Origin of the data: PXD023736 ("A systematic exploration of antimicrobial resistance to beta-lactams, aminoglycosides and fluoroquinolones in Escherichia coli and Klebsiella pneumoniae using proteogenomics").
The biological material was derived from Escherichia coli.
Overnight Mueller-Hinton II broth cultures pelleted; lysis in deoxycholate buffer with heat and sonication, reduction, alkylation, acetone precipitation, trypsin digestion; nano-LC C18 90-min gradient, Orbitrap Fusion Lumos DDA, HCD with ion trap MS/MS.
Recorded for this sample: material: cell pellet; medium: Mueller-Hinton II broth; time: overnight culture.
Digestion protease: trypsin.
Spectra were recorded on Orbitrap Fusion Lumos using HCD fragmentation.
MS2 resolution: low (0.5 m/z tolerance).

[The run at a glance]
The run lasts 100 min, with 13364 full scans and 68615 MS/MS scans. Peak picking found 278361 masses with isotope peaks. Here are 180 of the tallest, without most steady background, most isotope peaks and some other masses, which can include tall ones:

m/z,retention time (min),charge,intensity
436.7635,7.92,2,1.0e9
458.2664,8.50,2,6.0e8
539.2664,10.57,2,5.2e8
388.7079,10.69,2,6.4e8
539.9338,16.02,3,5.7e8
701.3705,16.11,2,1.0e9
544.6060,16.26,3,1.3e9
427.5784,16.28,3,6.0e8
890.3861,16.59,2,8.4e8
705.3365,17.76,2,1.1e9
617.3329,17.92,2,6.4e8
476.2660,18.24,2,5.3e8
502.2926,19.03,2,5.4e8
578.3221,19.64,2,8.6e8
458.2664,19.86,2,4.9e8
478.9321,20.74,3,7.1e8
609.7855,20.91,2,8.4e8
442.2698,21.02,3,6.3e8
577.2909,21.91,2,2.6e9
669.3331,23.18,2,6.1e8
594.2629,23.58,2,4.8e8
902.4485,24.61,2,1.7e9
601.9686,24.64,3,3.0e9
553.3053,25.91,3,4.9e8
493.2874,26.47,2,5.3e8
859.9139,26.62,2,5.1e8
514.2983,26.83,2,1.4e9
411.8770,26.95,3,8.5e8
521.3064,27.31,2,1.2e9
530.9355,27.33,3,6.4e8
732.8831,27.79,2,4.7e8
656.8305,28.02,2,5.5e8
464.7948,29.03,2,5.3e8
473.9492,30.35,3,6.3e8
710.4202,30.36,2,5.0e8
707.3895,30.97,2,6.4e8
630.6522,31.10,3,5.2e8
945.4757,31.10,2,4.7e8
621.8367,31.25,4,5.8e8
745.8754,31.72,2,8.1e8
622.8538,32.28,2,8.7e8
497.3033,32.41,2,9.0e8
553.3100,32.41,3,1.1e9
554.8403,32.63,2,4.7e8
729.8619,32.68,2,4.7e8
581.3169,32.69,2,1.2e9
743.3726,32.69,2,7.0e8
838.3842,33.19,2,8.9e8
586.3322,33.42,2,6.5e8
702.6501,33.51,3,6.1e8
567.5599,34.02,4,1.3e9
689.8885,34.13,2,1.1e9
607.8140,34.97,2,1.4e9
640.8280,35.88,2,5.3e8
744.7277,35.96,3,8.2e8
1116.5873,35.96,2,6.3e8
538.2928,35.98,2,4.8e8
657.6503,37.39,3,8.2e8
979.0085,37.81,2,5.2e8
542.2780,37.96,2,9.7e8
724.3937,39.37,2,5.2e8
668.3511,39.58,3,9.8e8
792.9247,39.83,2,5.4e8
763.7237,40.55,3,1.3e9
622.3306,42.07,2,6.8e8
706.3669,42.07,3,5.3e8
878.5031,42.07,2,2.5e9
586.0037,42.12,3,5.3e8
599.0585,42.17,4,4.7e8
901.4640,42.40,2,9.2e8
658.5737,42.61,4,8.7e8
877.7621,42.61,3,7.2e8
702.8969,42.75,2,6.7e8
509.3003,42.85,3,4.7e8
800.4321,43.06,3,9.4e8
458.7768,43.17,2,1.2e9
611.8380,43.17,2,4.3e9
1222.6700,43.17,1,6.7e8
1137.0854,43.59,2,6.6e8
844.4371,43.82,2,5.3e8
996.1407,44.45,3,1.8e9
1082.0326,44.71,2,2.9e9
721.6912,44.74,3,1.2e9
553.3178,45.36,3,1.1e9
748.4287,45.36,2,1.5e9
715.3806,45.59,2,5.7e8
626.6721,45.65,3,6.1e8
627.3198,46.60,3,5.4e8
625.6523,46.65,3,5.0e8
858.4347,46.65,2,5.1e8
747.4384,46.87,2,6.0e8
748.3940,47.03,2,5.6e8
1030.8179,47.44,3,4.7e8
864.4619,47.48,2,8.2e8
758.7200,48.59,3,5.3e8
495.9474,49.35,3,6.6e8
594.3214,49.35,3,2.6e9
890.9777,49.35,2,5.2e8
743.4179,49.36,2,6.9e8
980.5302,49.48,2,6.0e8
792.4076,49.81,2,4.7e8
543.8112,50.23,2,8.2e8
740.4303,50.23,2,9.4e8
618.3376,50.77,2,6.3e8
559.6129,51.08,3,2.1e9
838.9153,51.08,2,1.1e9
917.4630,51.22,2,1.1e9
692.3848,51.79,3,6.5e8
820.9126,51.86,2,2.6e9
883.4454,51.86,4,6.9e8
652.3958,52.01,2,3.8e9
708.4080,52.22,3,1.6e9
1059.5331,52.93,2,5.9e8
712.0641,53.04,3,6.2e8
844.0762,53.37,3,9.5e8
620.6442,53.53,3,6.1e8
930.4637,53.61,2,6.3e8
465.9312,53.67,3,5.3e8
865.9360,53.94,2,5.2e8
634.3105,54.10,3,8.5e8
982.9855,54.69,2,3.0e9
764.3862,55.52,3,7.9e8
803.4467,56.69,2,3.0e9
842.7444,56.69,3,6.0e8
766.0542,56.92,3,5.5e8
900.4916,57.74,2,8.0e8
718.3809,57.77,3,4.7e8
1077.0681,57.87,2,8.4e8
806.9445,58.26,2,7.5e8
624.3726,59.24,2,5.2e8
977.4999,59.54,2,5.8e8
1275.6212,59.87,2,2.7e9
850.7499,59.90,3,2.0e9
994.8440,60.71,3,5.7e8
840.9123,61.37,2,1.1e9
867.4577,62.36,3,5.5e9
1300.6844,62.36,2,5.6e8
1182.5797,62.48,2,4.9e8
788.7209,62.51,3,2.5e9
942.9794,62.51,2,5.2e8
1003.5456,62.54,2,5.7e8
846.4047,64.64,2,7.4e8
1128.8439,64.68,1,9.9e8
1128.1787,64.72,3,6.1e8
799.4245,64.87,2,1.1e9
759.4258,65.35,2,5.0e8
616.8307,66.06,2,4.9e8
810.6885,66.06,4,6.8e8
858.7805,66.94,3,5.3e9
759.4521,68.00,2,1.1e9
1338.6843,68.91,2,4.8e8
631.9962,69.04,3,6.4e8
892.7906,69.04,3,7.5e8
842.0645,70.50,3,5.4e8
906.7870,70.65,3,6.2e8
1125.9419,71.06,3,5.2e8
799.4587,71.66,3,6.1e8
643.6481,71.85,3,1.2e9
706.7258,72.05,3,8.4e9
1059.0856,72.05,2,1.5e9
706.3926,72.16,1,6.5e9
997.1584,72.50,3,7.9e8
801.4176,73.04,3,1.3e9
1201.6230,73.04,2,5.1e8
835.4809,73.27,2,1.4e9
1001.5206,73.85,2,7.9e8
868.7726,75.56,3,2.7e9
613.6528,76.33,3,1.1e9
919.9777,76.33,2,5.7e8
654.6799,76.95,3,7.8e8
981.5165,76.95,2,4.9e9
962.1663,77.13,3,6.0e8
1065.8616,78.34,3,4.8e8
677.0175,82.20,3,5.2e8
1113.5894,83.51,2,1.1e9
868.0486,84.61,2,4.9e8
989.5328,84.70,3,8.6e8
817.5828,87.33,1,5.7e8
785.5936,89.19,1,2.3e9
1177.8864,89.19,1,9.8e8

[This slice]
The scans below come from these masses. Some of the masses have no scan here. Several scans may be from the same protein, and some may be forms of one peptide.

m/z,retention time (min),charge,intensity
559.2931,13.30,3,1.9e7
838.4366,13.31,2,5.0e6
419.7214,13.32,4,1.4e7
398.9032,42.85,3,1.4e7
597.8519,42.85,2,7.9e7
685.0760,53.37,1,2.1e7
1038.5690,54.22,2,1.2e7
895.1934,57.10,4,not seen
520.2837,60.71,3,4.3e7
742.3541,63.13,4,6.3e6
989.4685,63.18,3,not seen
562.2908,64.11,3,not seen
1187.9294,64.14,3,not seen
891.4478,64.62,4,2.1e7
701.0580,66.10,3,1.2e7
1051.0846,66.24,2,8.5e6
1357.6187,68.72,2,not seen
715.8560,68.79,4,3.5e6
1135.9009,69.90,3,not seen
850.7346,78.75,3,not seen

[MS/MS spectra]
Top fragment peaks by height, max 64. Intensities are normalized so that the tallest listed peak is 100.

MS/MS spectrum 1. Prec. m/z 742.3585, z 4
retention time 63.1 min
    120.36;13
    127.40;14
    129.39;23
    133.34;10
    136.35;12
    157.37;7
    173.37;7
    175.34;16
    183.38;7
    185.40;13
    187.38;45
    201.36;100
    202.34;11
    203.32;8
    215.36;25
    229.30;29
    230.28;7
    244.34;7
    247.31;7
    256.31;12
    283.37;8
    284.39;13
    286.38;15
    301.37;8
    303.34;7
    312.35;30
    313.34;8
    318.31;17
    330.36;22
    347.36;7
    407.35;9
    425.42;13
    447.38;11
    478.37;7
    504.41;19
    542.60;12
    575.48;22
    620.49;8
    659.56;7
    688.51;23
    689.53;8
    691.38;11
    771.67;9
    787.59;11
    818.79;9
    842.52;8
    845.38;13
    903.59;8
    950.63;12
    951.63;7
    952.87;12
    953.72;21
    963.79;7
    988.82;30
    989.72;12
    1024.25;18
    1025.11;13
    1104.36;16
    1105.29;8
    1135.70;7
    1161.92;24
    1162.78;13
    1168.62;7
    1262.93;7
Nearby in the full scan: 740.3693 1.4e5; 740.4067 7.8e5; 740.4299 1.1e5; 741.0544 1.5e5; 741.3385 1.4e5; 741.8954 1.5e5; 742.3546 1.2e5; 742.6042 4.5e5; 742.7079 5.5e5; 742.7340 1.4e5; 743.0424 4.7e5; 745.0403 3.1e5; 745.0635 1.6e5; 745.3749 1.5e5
Annotated peaks: 318.31 y3, 447.38 y4, 504.41 y5, 575.48 y6, 688.51 y7, 787.59 y8, 950.63 y9, 1135.70 y11, 771.67 y14^2+, 845.38 y15^2+, 988.82 y18^2+, 659.56 y18^3+, 1024.25 y19^2+, 1104.36 y20^2+, 1161.92 y21^2+, 818.79 y22^3+, 1262.93 y23^2+, 842.52 y23^3+, 229.30 b2, 330.36 b3, 244.34 y2-NH3, 301.37 y3-NH3, 312.35 b3-H2O, 425.42 b4-H2O, 201.36 a2, 120.36 imm. F, 136.35 imm. Y, 689.53 y7 13C, 951.63 y9 13C
Best match: DITLAMDC(cam)AASEFYKDGKYVLAGEGNK
Estimated confidence: very likely, 90%
Not ruled out: none in contention
Source protein: Enolase (eno, P0A6Q1)

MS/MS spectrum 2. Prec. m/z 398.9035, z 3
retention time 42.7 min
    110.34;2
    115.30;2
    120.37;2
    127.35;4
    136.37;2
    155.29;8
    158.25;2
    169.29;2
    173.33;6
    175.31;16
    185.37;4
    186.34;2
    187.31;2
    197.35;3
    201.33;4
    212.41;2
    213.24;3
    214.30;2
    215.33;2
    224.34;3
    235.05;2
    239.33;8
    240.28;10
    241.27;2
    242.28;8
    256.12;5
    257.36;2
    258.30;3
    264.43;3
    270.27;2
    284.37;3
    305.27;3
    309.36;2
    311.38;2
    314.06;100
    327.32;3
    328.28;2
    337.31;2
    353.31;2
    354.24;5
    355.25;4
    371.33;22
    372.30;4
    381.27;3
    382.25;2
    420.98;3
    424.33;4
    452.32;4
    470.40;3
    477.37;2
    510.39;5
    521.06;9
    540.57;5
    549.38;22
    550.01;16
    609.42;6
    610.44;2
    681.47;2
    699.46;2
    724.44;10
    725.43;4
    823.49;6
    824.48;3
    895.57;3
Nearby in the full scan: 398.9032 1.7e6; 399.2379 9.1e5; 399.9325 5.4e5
Annotated peaks: 175.31 y1, 540.57 y10^2+, 213.24 b2, 381.27 b4, 549.38 b6-H2O, 256.12 a3
Best match: DPAPVSLARLR
Estimated confidence: very likely, 90%
Not ruled out: none in contention
Source protein: Protein RepA (AU473_28510, A0AAN1E618)

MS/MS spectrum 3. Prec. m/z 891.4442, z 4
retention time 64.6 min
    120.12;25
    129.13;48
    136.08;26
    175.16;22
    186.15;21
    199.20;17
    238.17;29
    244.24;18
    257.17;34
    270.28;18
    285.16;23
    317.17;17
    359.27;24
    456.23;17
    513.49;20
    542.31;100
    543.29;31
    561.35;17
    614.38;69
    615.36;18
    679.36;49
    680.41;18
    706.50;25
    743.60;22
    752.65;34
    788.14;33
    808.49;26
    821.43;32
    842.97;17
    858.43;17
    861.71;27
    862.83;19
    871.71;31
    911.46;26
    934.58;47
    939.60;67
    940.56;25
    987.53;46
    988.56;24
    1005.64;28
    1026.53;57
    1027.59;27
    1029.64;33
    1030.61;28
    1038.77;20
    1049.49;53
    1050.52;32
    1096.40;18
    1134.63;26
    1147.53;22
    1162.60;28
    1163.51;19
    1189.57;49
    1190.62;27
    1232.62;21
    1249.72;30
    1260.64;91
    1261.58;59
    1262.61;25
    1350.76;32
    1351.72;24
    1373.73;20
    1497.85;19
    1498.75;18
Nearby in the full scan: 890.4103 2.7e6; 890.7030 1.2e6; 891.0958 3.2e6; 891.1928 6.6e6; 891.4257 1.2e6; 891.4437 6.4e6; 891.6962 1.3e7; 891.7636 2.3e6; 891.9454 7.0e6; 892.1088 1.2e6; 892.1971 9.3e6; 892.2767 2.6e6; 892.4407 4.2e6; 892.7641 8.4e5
Annotated peaks: 175.16 y1, 317.17 y3, 542.31 y6, 679.36 y7, 808.49 y8, 1026.53 y10, 1189.57 y11, 1373.73 y13, 842.97 y16^2+, 871.71 y17^2+, 456.23 b4, 257.17 b5^2+, 614.38 b6, 858.43 b8, 987.53 b9, 1147.53 b10, 752.65 b13^2+, 788.14 b14^2+, 861.71 b15^2+, 1038.77 b19^2+, 129.13 a1, 1232.62 a11, 939.60 b17^2+ or y9, 1260.64 y12 or b11, 120.12 imm. F, 136.08 imm. Y, 543.29 y6 13C, 615.36 b6 13C, 680.41 y7 13C, 988.56 b9 13C, 1027.59 y10 13C, 1190.62 y11 13C
Best match: RAVEGTPFEC(cam)LKDAFVGPTLIAYSMEHPGAAAR isolated at M+1
Estimated confidence: toss-up, 45%
Not ruled out: something unlisted (toss-up, 55%)
Source protein: Large ribosomal subunit protein uL10 (rplJ, P0A7J5), if the peptide is right

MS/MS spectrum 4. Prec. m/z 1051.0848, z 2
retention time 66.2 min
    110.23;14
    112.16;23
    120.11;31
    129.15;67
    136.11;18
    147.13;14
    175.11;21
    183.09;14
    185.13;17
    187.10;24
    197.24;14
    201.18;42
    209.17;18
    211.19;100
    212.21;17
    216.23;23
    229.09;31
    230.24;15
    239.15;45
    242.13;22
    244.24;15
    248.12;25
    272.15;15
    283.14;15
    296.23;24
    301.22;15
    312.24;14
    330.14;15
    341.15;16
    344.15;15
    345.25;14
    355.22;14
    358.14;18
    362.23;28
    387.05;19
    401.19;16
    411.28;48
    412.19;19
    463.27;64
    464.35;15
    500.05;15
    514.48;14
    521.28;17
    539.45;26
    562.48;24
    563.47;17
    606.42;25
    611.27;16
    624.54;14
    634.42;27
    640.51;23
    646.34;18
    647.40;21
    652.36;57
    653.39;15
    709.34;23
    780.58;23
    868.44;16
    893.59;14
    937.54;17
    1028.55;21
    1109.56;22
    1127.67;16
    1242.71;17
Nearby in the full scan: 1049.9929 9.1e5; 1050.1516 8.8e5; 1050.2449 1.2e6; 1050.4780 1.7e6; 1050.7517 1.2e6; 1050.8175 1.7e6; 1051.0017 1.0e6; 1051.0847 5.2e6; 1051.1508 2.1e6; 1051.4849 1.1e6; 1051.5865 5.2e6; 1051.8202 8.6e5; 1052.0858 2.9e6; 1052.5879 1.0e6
Annotated peaks: 147.13 y1, 248.12 y2, 362.23 y3, 463.27 y4, 562.48 y5, 709.34 y6, 937.54 y8, 1109.56 y10, 239.15 b2, 296.23 b3, 411.28 b4, 539.45 b5, 652.36 b6, 780.58 b7, 893.59 b8, 129.15 y1-H2O, 344.15 y3-H2O, 521.28 b5-H2O, 634.42 b6-H2O, 211.19 a2, 624.54 a6, 120.11 imm. F, 464.35 y4 13C, 653.39 b6 13C
Best match: (+26)-VLGDKIQLVGDDLFVTNTK
Estimated confidence: very likely, 90%
Not ruled out: none in contention
Source protein: Enolase (eno, P0A6Q1)

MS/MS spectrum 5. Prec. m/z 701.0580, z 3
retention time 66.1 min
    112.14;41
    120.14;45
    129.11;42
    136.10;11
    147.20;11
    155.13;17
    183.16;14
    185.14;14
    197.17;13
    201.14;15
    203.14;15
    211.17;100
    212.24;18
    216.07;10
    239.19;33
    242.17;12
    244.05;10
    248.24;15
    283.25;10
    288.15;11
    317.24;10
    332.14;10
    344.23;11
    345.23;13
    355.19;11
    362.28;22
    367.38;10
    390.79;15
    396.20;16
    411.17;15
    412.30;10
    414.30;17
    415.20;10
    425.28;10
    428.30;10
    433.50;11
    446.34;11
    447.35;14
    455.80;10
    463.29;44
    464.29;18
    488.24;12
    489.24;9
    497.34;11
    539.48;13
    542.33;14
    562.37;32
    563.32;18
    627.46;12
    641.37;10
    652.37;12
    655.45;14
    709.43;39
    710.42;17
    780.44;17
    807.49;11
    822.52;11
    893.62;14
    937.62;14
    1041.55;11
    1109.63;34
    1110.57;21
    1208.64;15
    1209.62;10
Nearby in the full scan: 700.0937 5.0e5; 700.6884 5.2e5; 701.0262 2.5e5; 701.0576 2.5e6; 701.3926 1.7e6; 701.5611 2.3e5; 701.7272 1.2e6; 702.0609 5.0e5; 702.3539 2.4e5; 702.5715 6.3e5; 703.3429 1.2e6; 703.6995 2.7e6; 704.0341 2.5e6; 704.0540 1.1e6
Same neutral mass as scan 4, at another charge and at about the same time. Recurring here: that scan's y1, y2, y3, y4, y5, y6, y8 and y10.
Annotated peaks: 147.20 y1, 248.24 y2, 362.28 y3, 463.29 y4, 562.37 y5, 709.43 y6, 355.19 y6^2+, 822.52 y7, 937.62 y8, 1109.63 y10, 1208.64 y11, 239.19 b2, 411.17 b4, 539.48 b5, 780.44 b7, 390.79 b7^2+, 893.62 b8, 447.35 b8^2+, 129.11 y1-H2O, 344.23 y3-H2O, 345.23 y3-NH3, 211.17 a2, 652.37 b6 or y12-H2O^2+, 120.14 imm. F, 464.29 y4 13C, 710.42 y6 13C, 1110.57 y10 13C, 1209.62 y11 13C
Best match: (+26)-VLGDKIQLVGDDLFVTNTK
Estimated confidence: very likely, 85%
Not ruled out: something unlisted (long shot, 15%)
Source protein: Enolase (eno, P0A6Q1)

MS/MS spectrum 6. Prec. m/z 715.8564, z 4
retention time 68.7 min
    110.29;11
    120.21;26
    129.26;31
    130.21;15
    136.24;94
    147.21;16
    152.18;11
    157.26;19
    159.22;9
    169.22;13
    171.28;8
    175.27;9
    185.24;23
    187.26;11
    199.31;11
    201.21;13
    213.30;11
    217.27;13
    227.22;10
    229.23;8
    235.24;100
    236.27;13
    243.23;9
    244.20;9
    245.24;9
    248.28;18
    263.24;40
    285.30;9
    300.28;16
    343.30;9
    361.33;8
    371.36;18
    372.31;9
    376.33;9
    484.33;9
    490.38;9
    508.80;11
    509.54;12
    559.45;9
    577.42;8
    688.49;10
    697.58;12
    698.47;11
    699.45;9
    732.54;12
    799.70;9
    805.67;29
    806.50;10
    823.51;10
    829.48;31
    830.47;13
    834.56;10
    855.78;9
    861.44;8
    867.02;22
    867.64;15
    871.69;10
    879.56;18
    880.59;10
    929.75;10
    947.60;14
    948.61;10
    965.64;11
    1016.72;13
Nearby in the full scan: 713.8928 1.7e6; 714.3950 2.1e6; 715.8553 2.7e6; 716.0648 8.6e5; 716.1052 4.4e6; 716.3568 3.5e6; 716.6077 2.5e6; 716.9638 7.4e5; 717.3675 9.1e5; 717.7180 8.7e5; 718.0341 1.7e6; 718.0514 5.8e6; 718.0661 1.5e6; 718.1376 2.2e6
Annotated peaks: 147.21 y1, 248.28 y2, 361.33 y3, 490.38 y4, 732.54 y6, 879.56 y7, 1016.72 y8, 559.45 y9^2+, 697.58 y11^2+, 929.75 y15^2+, 829.48 y22^3+, 263.24 b2, 376.33 b3, 129.26 y1-H2O, 343.30 y3-H2O, 235.24 a2, 805.67 y13^2+ or y21^3+, 110.29 imm. H, 120.21 imm. F, 136.24 imm. Y, 880.59 y7 13C
Best match: YVLAGEGNKAFTSEEFTHFLEELTK
Estimated confidence: near certain, 99%
Not ruled out: none in contention
Source protein: Enolase (eno, P0A6Q1)

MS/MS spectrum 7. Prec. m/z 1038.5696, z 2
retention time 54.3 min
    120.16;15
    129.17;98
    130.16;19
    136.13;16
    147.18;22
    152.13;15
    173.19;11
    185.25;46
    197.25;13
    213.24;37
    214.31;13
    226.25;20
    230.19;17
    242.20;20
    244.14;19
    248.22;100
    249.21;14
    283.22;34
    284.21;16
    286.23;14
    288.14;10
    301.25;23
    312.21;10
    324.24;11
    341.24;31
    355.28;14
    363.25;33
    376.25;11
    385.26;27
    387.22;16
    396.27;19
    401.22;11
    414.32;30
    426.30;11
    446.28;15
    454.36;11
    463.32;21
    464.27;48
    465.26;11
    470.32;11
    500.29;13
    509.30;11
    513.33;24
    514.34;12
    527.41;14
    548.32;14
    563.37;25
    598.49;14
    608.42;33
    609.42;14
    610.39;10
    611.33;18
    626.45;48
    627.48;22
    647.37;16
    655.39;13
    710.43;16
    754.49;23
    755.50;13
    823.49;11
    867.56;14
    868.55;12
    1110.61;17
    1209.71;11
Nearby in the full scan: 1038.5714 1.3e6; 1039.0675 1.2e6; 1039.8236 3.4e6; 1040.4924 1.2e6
Annotated peaks: 147.18 y1, 248.22 y2, 363.25 y3, 464.27 y4, 563.37 y5, 710.43 y6, 823.49 y7, 527.41 y9^2+, 1110.61 y10, 1209.71 y11, 213.24 b2, 385.26 b4, 513.33 b5, 626.45 b6, 754.49 b7, 867.56 b8, 129.17 y1-H2O, 230.19 y2-H2O, 446.28 y4-H2O, 608.42 b6-H2O, 185.25 a2, 242.20 a3, 598.49 a6, 120.16 imm. F, 465.26 y4 13C, 627.48 b6 13C, 755.50 b7 13C
Best match: VLGDKIQLVGDDLFVTN(deam)TK
Estimated confidence: near certain, 99%
Not ruled out: none in contention
Source protein: Enolase (eno, P0A6Q1)

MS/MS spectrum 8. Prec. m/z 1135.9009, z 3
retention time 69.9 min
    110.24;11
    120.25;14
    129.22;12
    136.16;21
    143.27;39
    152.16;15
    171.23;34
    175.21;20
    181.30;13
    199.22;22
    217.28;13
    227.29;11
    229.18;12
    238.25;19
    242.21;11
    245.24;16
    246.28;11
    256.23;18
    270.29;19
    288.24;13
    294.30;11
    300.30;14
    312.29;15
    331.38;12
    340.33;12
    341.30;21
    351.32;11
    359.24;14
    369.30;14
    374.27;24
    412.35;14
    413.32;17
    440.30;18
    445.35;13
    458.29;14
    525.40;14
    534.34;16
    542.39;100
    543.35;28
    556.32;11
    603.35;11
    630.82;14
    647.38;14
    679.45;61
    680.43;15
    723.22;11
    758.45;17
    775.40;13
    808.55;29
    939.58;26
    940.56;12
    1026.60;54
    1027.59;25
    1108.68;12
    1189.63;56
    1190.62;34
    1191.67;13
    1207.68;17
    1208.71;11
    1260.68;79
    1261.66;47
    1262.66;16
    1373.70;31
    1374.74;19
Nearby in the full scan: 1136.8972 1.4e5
Annotated peaks: 175.21 y1, 246.28 y2, 445.35 y5, 542.39 y6, 679.45 y7, 808.55 y8, 939.58 y9, 1026.60 y10, 1189.63 y11, 1260.68 y12, 1373.70 y13, 171.23 b2, 458.29 b5, 229.18 y2-NH3, 525.40 y6-NH3, 440.30 b5-H2O, 143.27 a2, 300.30 b3 or y3-NH3, 110.24 imm. H, 120.25 imm. F, 136.16 imm. Y, 543.35 y6 13C, 680.43 y7 13C, 940.56 y9 13C, 1027.59 y10 13C, 1190.62 y11 13C, 1261.66 y12 13C, 1374.74 y13 13C
Best match: AVEGTPFEC(cam)LKDAFVGPTLIAYSMEHPGAAAR
Estimated confidence: very likely, 90%
Not ruled out: none in contention
Source protein: Large ribosomal subunit protein uL10 (rplJ, P0A7J5)

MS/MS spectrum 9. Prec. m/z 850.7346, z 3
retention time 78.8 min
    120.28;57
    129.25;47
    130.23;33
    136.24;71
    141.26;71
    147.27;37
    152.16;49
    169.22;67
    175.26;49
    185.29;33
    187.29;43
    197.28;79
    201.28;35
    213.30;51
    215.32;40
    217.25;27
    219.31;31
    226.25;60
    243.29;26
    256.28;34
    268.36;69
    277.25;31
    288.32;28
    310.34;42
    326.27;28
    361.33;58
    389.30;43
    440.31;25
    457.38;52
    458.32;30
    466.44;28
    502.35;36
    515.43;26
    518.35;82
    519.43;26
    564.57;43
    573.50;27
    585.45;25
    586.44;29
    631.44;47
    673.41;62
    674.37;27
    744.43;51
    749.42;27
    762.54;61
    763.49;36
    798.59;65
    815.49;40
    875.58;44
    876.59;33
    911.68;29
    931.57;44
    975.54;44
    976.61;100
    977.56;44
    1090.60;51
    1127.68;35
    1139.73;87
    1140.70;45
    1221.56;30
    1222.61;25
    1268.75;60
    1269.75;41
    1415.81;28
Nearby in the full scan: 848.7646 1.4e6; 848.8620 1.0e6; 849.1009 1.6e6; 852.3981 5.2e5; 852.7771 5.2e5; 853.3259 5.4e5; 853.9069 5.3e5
Annotated peaks: 147.27 y1, 310.34 y2, 457.38 y3, 586.44 y4, 673.41 y5, 744.43 y6, 815.49 y7, 975.54 y8, 1090.60 y9, 1221.56 y10, 169.22 b2, 226.25 b3, 389.30 b4, 518.35 b5, 631.44 b6, 931.57 b9, 466.44 b9^2+, 573.50 b11^2+, 129.25 y1-H2O, 440.31 y3-NH3, 141.26 a2, 120.28 imm. F, 136.24 imm. Y, 519.43 b5 13C, 674.37 y5 13C, 1222.61 y10 13C
Best match: (+26)-AAGYELGKDITLAMDC(cam)AASEFYK
Estimated confidence: very likely, 90%
Not ruled out: none in contention
Source protein: Enolase (eno, P0A6Q1)

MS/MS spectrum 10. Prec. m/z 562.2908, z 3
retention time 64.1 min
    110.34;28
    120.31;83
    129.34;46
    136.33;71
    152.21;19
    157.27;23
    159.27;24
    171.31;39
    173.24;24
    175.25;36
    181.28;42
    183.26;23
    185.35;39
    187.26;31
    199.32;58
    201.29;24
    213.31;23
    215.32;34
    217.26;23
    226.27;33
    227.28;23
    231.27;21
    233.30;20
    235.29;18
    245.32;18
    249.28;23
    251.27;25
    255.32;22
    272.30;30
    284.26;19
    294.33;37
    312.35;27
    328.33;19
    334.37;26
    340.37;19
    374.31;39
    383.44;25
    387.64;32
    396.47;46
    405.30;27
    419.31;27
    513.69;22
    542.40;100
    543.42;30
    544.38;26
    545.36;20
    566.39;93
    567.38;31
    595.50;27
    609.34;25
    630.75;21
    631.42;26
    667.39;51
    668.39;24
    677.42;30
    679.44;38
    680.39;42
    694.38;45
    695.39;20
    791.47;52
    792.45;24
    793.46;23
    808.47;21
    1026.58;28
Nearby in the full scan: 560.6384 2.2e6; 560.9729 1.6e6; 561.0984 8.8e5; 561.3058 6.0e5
Against scan 8, the neutral mass is about 1720.83 Da lighter. Recurring here: scan 8's y1, y6, y7, y8 and y10.
Annotated peaks: 175.25 y1, 159.27 y3^2+, 542.40 y6, 679.44 y7, 340.37 y7^2+, 808.47 y8, 1026.58 y10, 513.69 y10^2+, 595.50 y11^2+, 630.75 y12^2+, 199.32 b2, 312.35 b3, 171.31 a2, 284.26 a3, 110.34 imm. H, 136.33 imm. Y, 543.42 y6 13C
Best match: PTLIAYSMEHPGAAAR
Estimated confidence: near certain, 99%
Not ruled out: none in contention
Source protein: Large ribosomal subunit protein uL10 (rplJ, P0A7J5)

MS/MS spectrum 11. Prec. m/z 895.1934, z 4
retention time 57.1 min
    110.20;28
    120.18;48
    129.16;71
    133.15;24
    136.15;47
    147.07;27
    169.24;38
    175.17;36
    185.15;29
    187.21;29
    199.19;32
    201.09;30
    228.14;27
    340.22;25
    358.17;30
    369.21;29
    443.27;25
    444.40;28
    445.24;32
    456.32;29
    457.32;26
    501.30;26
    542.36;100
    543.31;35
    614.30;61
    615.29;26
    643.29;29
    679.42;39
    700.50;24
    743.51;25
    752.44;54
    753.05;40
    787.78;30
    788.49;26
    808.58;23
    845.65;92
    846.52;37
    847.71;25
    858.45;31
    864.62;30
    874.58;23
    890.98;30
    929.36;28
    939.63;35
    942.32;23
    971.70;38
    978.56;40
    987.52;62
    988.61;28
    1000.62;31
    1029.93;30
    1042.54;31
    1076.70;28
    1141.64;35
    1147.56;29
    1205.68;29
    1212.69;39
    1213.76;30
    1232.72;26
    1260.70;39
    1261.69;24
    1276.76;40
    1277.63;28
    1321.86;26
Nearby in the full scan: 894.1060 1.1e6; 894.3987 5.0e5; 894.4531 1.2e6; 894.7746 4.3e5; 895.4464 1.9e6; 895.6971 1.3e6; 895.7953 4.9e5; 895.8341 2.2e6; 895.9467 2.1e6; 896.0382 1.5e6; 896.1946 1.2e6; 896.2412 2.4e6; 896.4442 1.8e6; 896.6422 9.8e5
Compared with scan 8, this peptide measures about 172.06 Da heavier. The peaks in common include scan 8's y1, y5, y6, y7 and y8.
Annotated peaks: 175.17 y1, 445.24 y5, 542.36 y6, 679.42 y7, 340.22 y7^2+, 808.58 y8, 1042.54 y10, 1205.68 y11, 1276.76 y12, 929.36 y18^2+, 864.62 y24^3+, 1141.64 y32^3+, 456.32 b4, 614.30 b6, 858.45 b8, 987.52 b9, 1147.56 b10, 1260.70 b11, 939.63 b17^2+, 129.16 a1, 228.14 b2 or y2-H2O, 890.98 precursor-H2O^4+, 110.20 imm. H, 120.18 imm. F, 136.15 imm. Y, 543.31 y6 13C, 615.29 b6 13C, 988.61 b9 13C, 1261.69 b11 13C, 1277.63 y12 13C
Best match: RAVEGTPFEC(cam)LKDAFVGPTLIAYSM(ox)EHPGAAAR
Estimated confidence: near certain, 99%
Not ruled out: none in contention
Source protein: Large ribosomal subunit protein uL10 (rplJ, P0A7J5)

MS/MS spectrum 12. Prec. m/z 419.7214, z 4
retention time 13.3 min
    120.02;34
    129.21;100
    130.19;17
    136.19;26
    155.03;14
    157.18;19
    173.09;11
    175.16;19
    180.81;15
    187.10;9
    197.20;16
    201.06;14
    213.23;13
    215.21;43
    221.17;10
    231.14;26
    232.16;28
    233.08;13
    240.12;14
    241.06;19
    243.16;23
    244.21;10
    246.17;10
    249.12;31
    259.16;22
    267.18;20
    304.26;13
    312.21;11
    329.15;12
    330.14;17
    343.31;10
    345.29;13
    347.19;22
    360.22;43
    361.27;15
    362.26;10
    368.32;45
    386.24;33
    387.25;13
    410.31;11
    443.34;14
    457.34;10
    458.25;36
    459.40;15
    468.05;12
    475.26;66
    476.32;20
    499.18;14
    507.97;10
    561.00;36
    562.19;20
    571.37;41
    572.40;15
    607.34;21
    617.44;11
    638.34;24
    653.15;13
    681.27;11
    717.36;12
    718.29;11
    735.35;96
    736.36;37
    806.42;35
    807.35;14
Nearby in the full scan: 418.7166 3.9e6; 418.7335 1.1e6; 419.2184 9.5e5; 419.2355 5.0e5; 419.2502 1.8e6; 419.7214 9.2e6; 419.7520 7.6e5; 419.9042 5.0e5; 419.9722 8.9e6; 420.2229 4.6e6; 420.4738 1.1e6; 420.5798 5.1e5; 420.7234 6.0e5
Annotated peaks: 360.22 y3, 180.81 y3^2+, 475.26 y4, 638.34 y5, 735.35 y6, 806.42 y7, 468.05 y8^2+, 561.00 y10^2+, 617.44 y11^2+, 653.15 y12^2+, 243.16 b2, 458.25 y4-NH3, 215.21 a2, 717.36 y13^2+ or y6-H2O, 136.19 imm. Y, 361.27 y3 13C, 459.40 y4-NH3 13C, 476.32 y4 13C, 736.36 y6 13C, 807.35 y7 13C
Best match: IEEALGEKAPYN(deam)GRK
Estimated confidence: very likely, 85%
Not ruled out: something unlisted (long shot, 15%)
Source protein: Enolase (eno, P0A6Q1)

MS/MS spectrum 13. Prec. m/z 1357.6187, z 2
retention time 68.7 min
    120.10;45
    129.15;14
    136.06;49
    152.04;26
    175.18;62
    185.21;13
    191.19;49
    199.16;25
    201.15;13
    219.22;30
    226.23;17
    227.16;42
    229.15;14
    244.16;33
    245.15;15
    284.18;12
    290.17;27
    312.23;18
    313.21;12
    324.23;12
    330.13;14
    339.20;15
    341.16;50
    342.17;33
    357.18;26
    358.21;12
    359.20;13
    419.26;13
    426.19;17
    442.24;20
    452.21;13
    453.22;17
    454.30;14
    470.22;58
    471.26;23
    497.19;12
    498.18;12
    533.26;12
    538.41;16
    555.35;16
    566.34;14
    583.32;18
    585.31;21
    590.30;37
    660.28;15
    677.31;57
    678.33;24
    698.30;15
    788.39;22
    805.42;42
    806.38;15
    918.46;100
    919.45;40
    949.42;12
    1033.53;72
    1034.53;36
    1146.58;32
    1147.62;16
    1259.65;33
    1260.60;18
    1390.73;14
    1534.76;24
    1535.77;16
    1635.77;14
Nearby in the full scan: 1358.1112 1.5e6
Annotated peaks: 175.18 y1, 290.17 y2, 419.26 y3, 533.26 y4, 590.30 y5, 677.31 y6, 805.42 y7, 918.46 y8, 1033.53 y9, 1146.58 y10, 1259.65 y11, 1390.73 y12, 1534.76 y14, 1635.77 y15, 219.22 b2, 497.19 b4, 660.28 y6-NH3, 788.39 y7-NH3, 201.15 b2-H2O, 949.42 b8-NH3, 191.19 a2, 566.34 a5, 120.10 imm. F, 136.06 imm. Y, 678.33 y6 13C, 806.38 y7 13C, 919.45 y8 13C, 1034.53 y9 13C, 1147.62 y10 13C, 1260.60 y11 13C, 1535.77 y14 13C
Best match: AFYDPENELTGSMLIDLQSGNEDR
Estimated confidence: near certain, 99%
Not ruled out: none in contention
Source protein: Ribosomal protein S12 methylthiotransferase accessory factor YcaO (ycaO, P75838)

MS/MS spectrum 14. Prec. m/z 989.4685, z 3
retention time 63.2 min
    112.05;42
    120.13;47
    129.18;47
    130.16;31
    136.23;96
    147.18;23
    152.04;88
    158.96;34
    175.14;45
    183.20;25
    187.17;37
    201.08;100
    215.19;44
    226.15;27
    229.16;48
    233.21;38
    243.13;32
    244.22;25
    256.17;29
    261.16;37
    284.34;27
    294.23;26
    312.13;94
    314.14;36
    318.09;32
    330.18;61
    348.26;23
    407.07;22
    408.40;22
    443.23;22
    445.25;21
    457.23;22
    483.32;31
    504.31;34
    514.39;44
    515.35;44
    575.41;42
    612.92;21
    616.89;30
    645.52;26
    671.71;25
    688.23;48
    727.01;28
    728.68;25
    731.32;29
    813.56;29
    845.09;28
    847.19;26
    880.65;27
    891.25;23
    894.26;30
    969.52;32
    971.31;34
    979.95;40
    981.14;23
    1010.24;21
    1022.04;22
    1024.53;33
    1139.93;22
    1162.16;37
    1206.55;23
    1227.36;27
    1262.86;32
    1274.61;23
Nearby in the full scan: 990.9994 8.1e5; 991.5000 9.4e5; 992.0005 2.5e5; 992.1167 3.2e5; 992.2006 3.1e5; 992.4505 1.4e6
The same neutral mass as scan 1, at another charge and at about the same time. The peaks in common include scan 1's b2, b3, y3, y5, y6, y15^2+ and y23^2+.
Annotated peaks: 147.18 y1, 261.16 y2, 318.09 y3, 504.31 y5, 575.41 y6, 845.09 y15^2+, 1227.36 y22^2+, 1262.86 y23^2+, 229.16 b2, 330.18 b3, 443.23 b4, 514.39 b5, 1139.93 b20^2+, 129.18 y1-H2O, 243.13 y2-H2O, 201.08 a2, 120.13 imm. F, 136.23 imm. Y
Best match: DITLAMDC(cam)AASEFYKDGKYVLAGEGNK
Estimated confidence: very likely, 90%
Not ruled out: none in contention
Source protein: Enolase (eno, P0A6Q1)

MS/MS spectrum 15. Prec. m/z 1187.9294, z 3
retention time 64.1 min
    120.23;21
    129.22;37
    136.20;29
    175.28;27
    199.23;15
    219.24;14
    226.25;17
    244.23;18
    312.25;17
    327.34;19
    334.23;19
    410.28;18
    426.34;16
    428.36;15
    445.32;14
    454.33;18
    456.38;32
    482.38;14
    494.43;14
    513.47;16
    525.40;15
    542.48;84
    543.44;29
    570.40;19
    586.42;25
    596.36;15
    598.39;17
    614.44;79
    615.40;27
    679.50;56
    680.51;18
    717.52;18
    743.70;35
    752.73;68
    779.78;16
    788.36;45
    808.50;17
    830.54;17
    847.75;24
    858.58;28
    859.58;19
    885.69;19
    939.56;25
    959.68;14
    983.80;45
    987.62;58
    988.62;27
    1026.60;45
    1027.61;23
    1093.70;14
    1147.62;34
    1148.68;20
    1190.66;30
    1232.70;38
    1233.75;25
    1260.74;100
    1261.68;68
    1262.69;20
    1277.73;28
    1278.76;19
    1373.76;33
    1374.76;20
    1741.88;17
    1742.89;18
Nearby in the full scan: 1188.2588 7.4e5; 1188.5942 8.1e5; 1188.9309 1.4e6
Compared with scan 11, the neutral mass is about 15.98 Da lighter. Shared peaks include that scan's b8, b9, b10, y1, y5, y6, y7 and y8. Shifted by that mass: that scan's y10 to 1026.60.
Annotated peaks: 175.28 y1, 445.32 y5, 542.48 y6, 679.50 y7, 808.50 y8, 939.56 y9, 1026.60 y10, 1373.76 y13, 1741.88 y17, 983.80 y27^3+, 327.34 b3, 456.38 b4, 513.47 b5, 614.44 b6, 858.58 b8, 987.62 b9, 494.43 b9^2+, 1147.62 b10, 752.73 b13^2+, 788.36 b14^2+, 525.40 y6-NH3, 596.36 b6-H2O, 129.22 a1, 586.42 a6, 830.54 a8, 1232.70 a11, 428.36 y5-NH3 or a4, 1260.74 y12 or b11, 120.23 imm. F, 136.20 imm. Y, 543.44 y6 13C, 615.40 b6 13C, 680.51 y7 13C, 859.58 b8 13C, 988.62 b9 13C, 1027.61 y10 13C, 1148.68 b10 13C, 1374.76 y13 13C, 1742.89 y17 13C
Best match: RAVEGTPFEC(cam)LKDAFVGPTLIAYSMEHPGAAAR
Estimated confidence: near certain, 99%
Not ruled out: none in contention
Source protein: Large ribosomal subunit protein uL10 (rplJ, P0A7J5)

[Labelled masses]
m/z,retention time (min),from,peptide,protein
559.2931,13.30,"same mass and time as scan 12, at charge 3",IEEALGEKAPYN(deam)GRK,eno
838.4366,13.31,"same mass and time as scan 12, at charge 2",IEEALGEKAPYN(deam)GRK,eno
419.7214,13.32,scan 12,IEEALGEKAPYN(deam)GRK,eno
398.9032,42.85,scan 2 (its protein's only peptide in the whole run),DPAPVSLARLR,Protein RepA (A0AAN1E618) (rests on one peptide)
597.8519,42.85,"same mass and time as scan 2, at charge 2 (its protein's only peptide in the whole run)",DPAPVSLARLR,Protein RepA (A0AAN1E618) (rests on one peptide)
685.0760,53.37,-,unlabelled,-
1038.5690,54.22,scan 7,VLGDKIQLVGDDLFVTN(deam)TK,eno
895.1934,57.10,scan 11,RAVEGTPFEC(cam)LKDAFVGPTLIAYSM(ox)EHPGAAAR,rplJ
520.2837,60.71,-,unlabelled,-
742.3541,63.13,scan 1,DITLAMDC(cam)AASEFYKDGKYVLAGEGNK,eno
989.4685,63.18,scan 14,DITLAMDC(cam)AASEFYKDGKYVLAGEGNK,eno
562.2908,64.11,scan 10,PTLIAYSMEHPGAAAR,rplJ
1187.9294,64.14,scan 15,RAVEGTPFEC(cam)LKDAFVGPTLIAYSMEHPGAAAR,rplJ
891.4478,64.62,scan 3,RAVEGTPFEC(cam)LKDAFVGPTLIAYSMEHPGAAAR isolated at M+1 (only a guess),"rplJ, if the peptide is right"
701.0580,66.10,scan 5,(+26)-VLGDKIQLVGDDLFVTNTK,eno
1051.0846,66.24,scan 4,(+26)-VLGDKIQLVGDDLFVTNTK,eno
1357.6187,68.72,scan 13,AFYDPENELTGSMLIDLQSGNEDR,ycaO
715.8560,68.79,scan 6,YVLAGEGNKAFTSEEFTHFLEELTK,eno
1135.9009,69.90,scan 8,AVEGTPFEC(cam)LKDAFVGPTLIAYSMEHPGAAAR,rplJ
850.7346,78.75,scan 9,(+26)-AAGYELGKDITLAMDC(cam)AASEFYK,eno

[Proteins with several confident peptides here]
- Scans 1, 4, 5, 6, 7, 9, 12 and 14: 5 peptides of Enolase (eno, P0A6Q1). These scans cover residues 232-282, 307-325 and 412-426 of its 432 residues.
- Scans 8, 10, 11 and 15: 3 peptides of Large ribosomal subunit protein uL10 (rplJ, P0A7J5). These scans cover residues 62-94 of its 165 residues. Scan 3 may belong here too.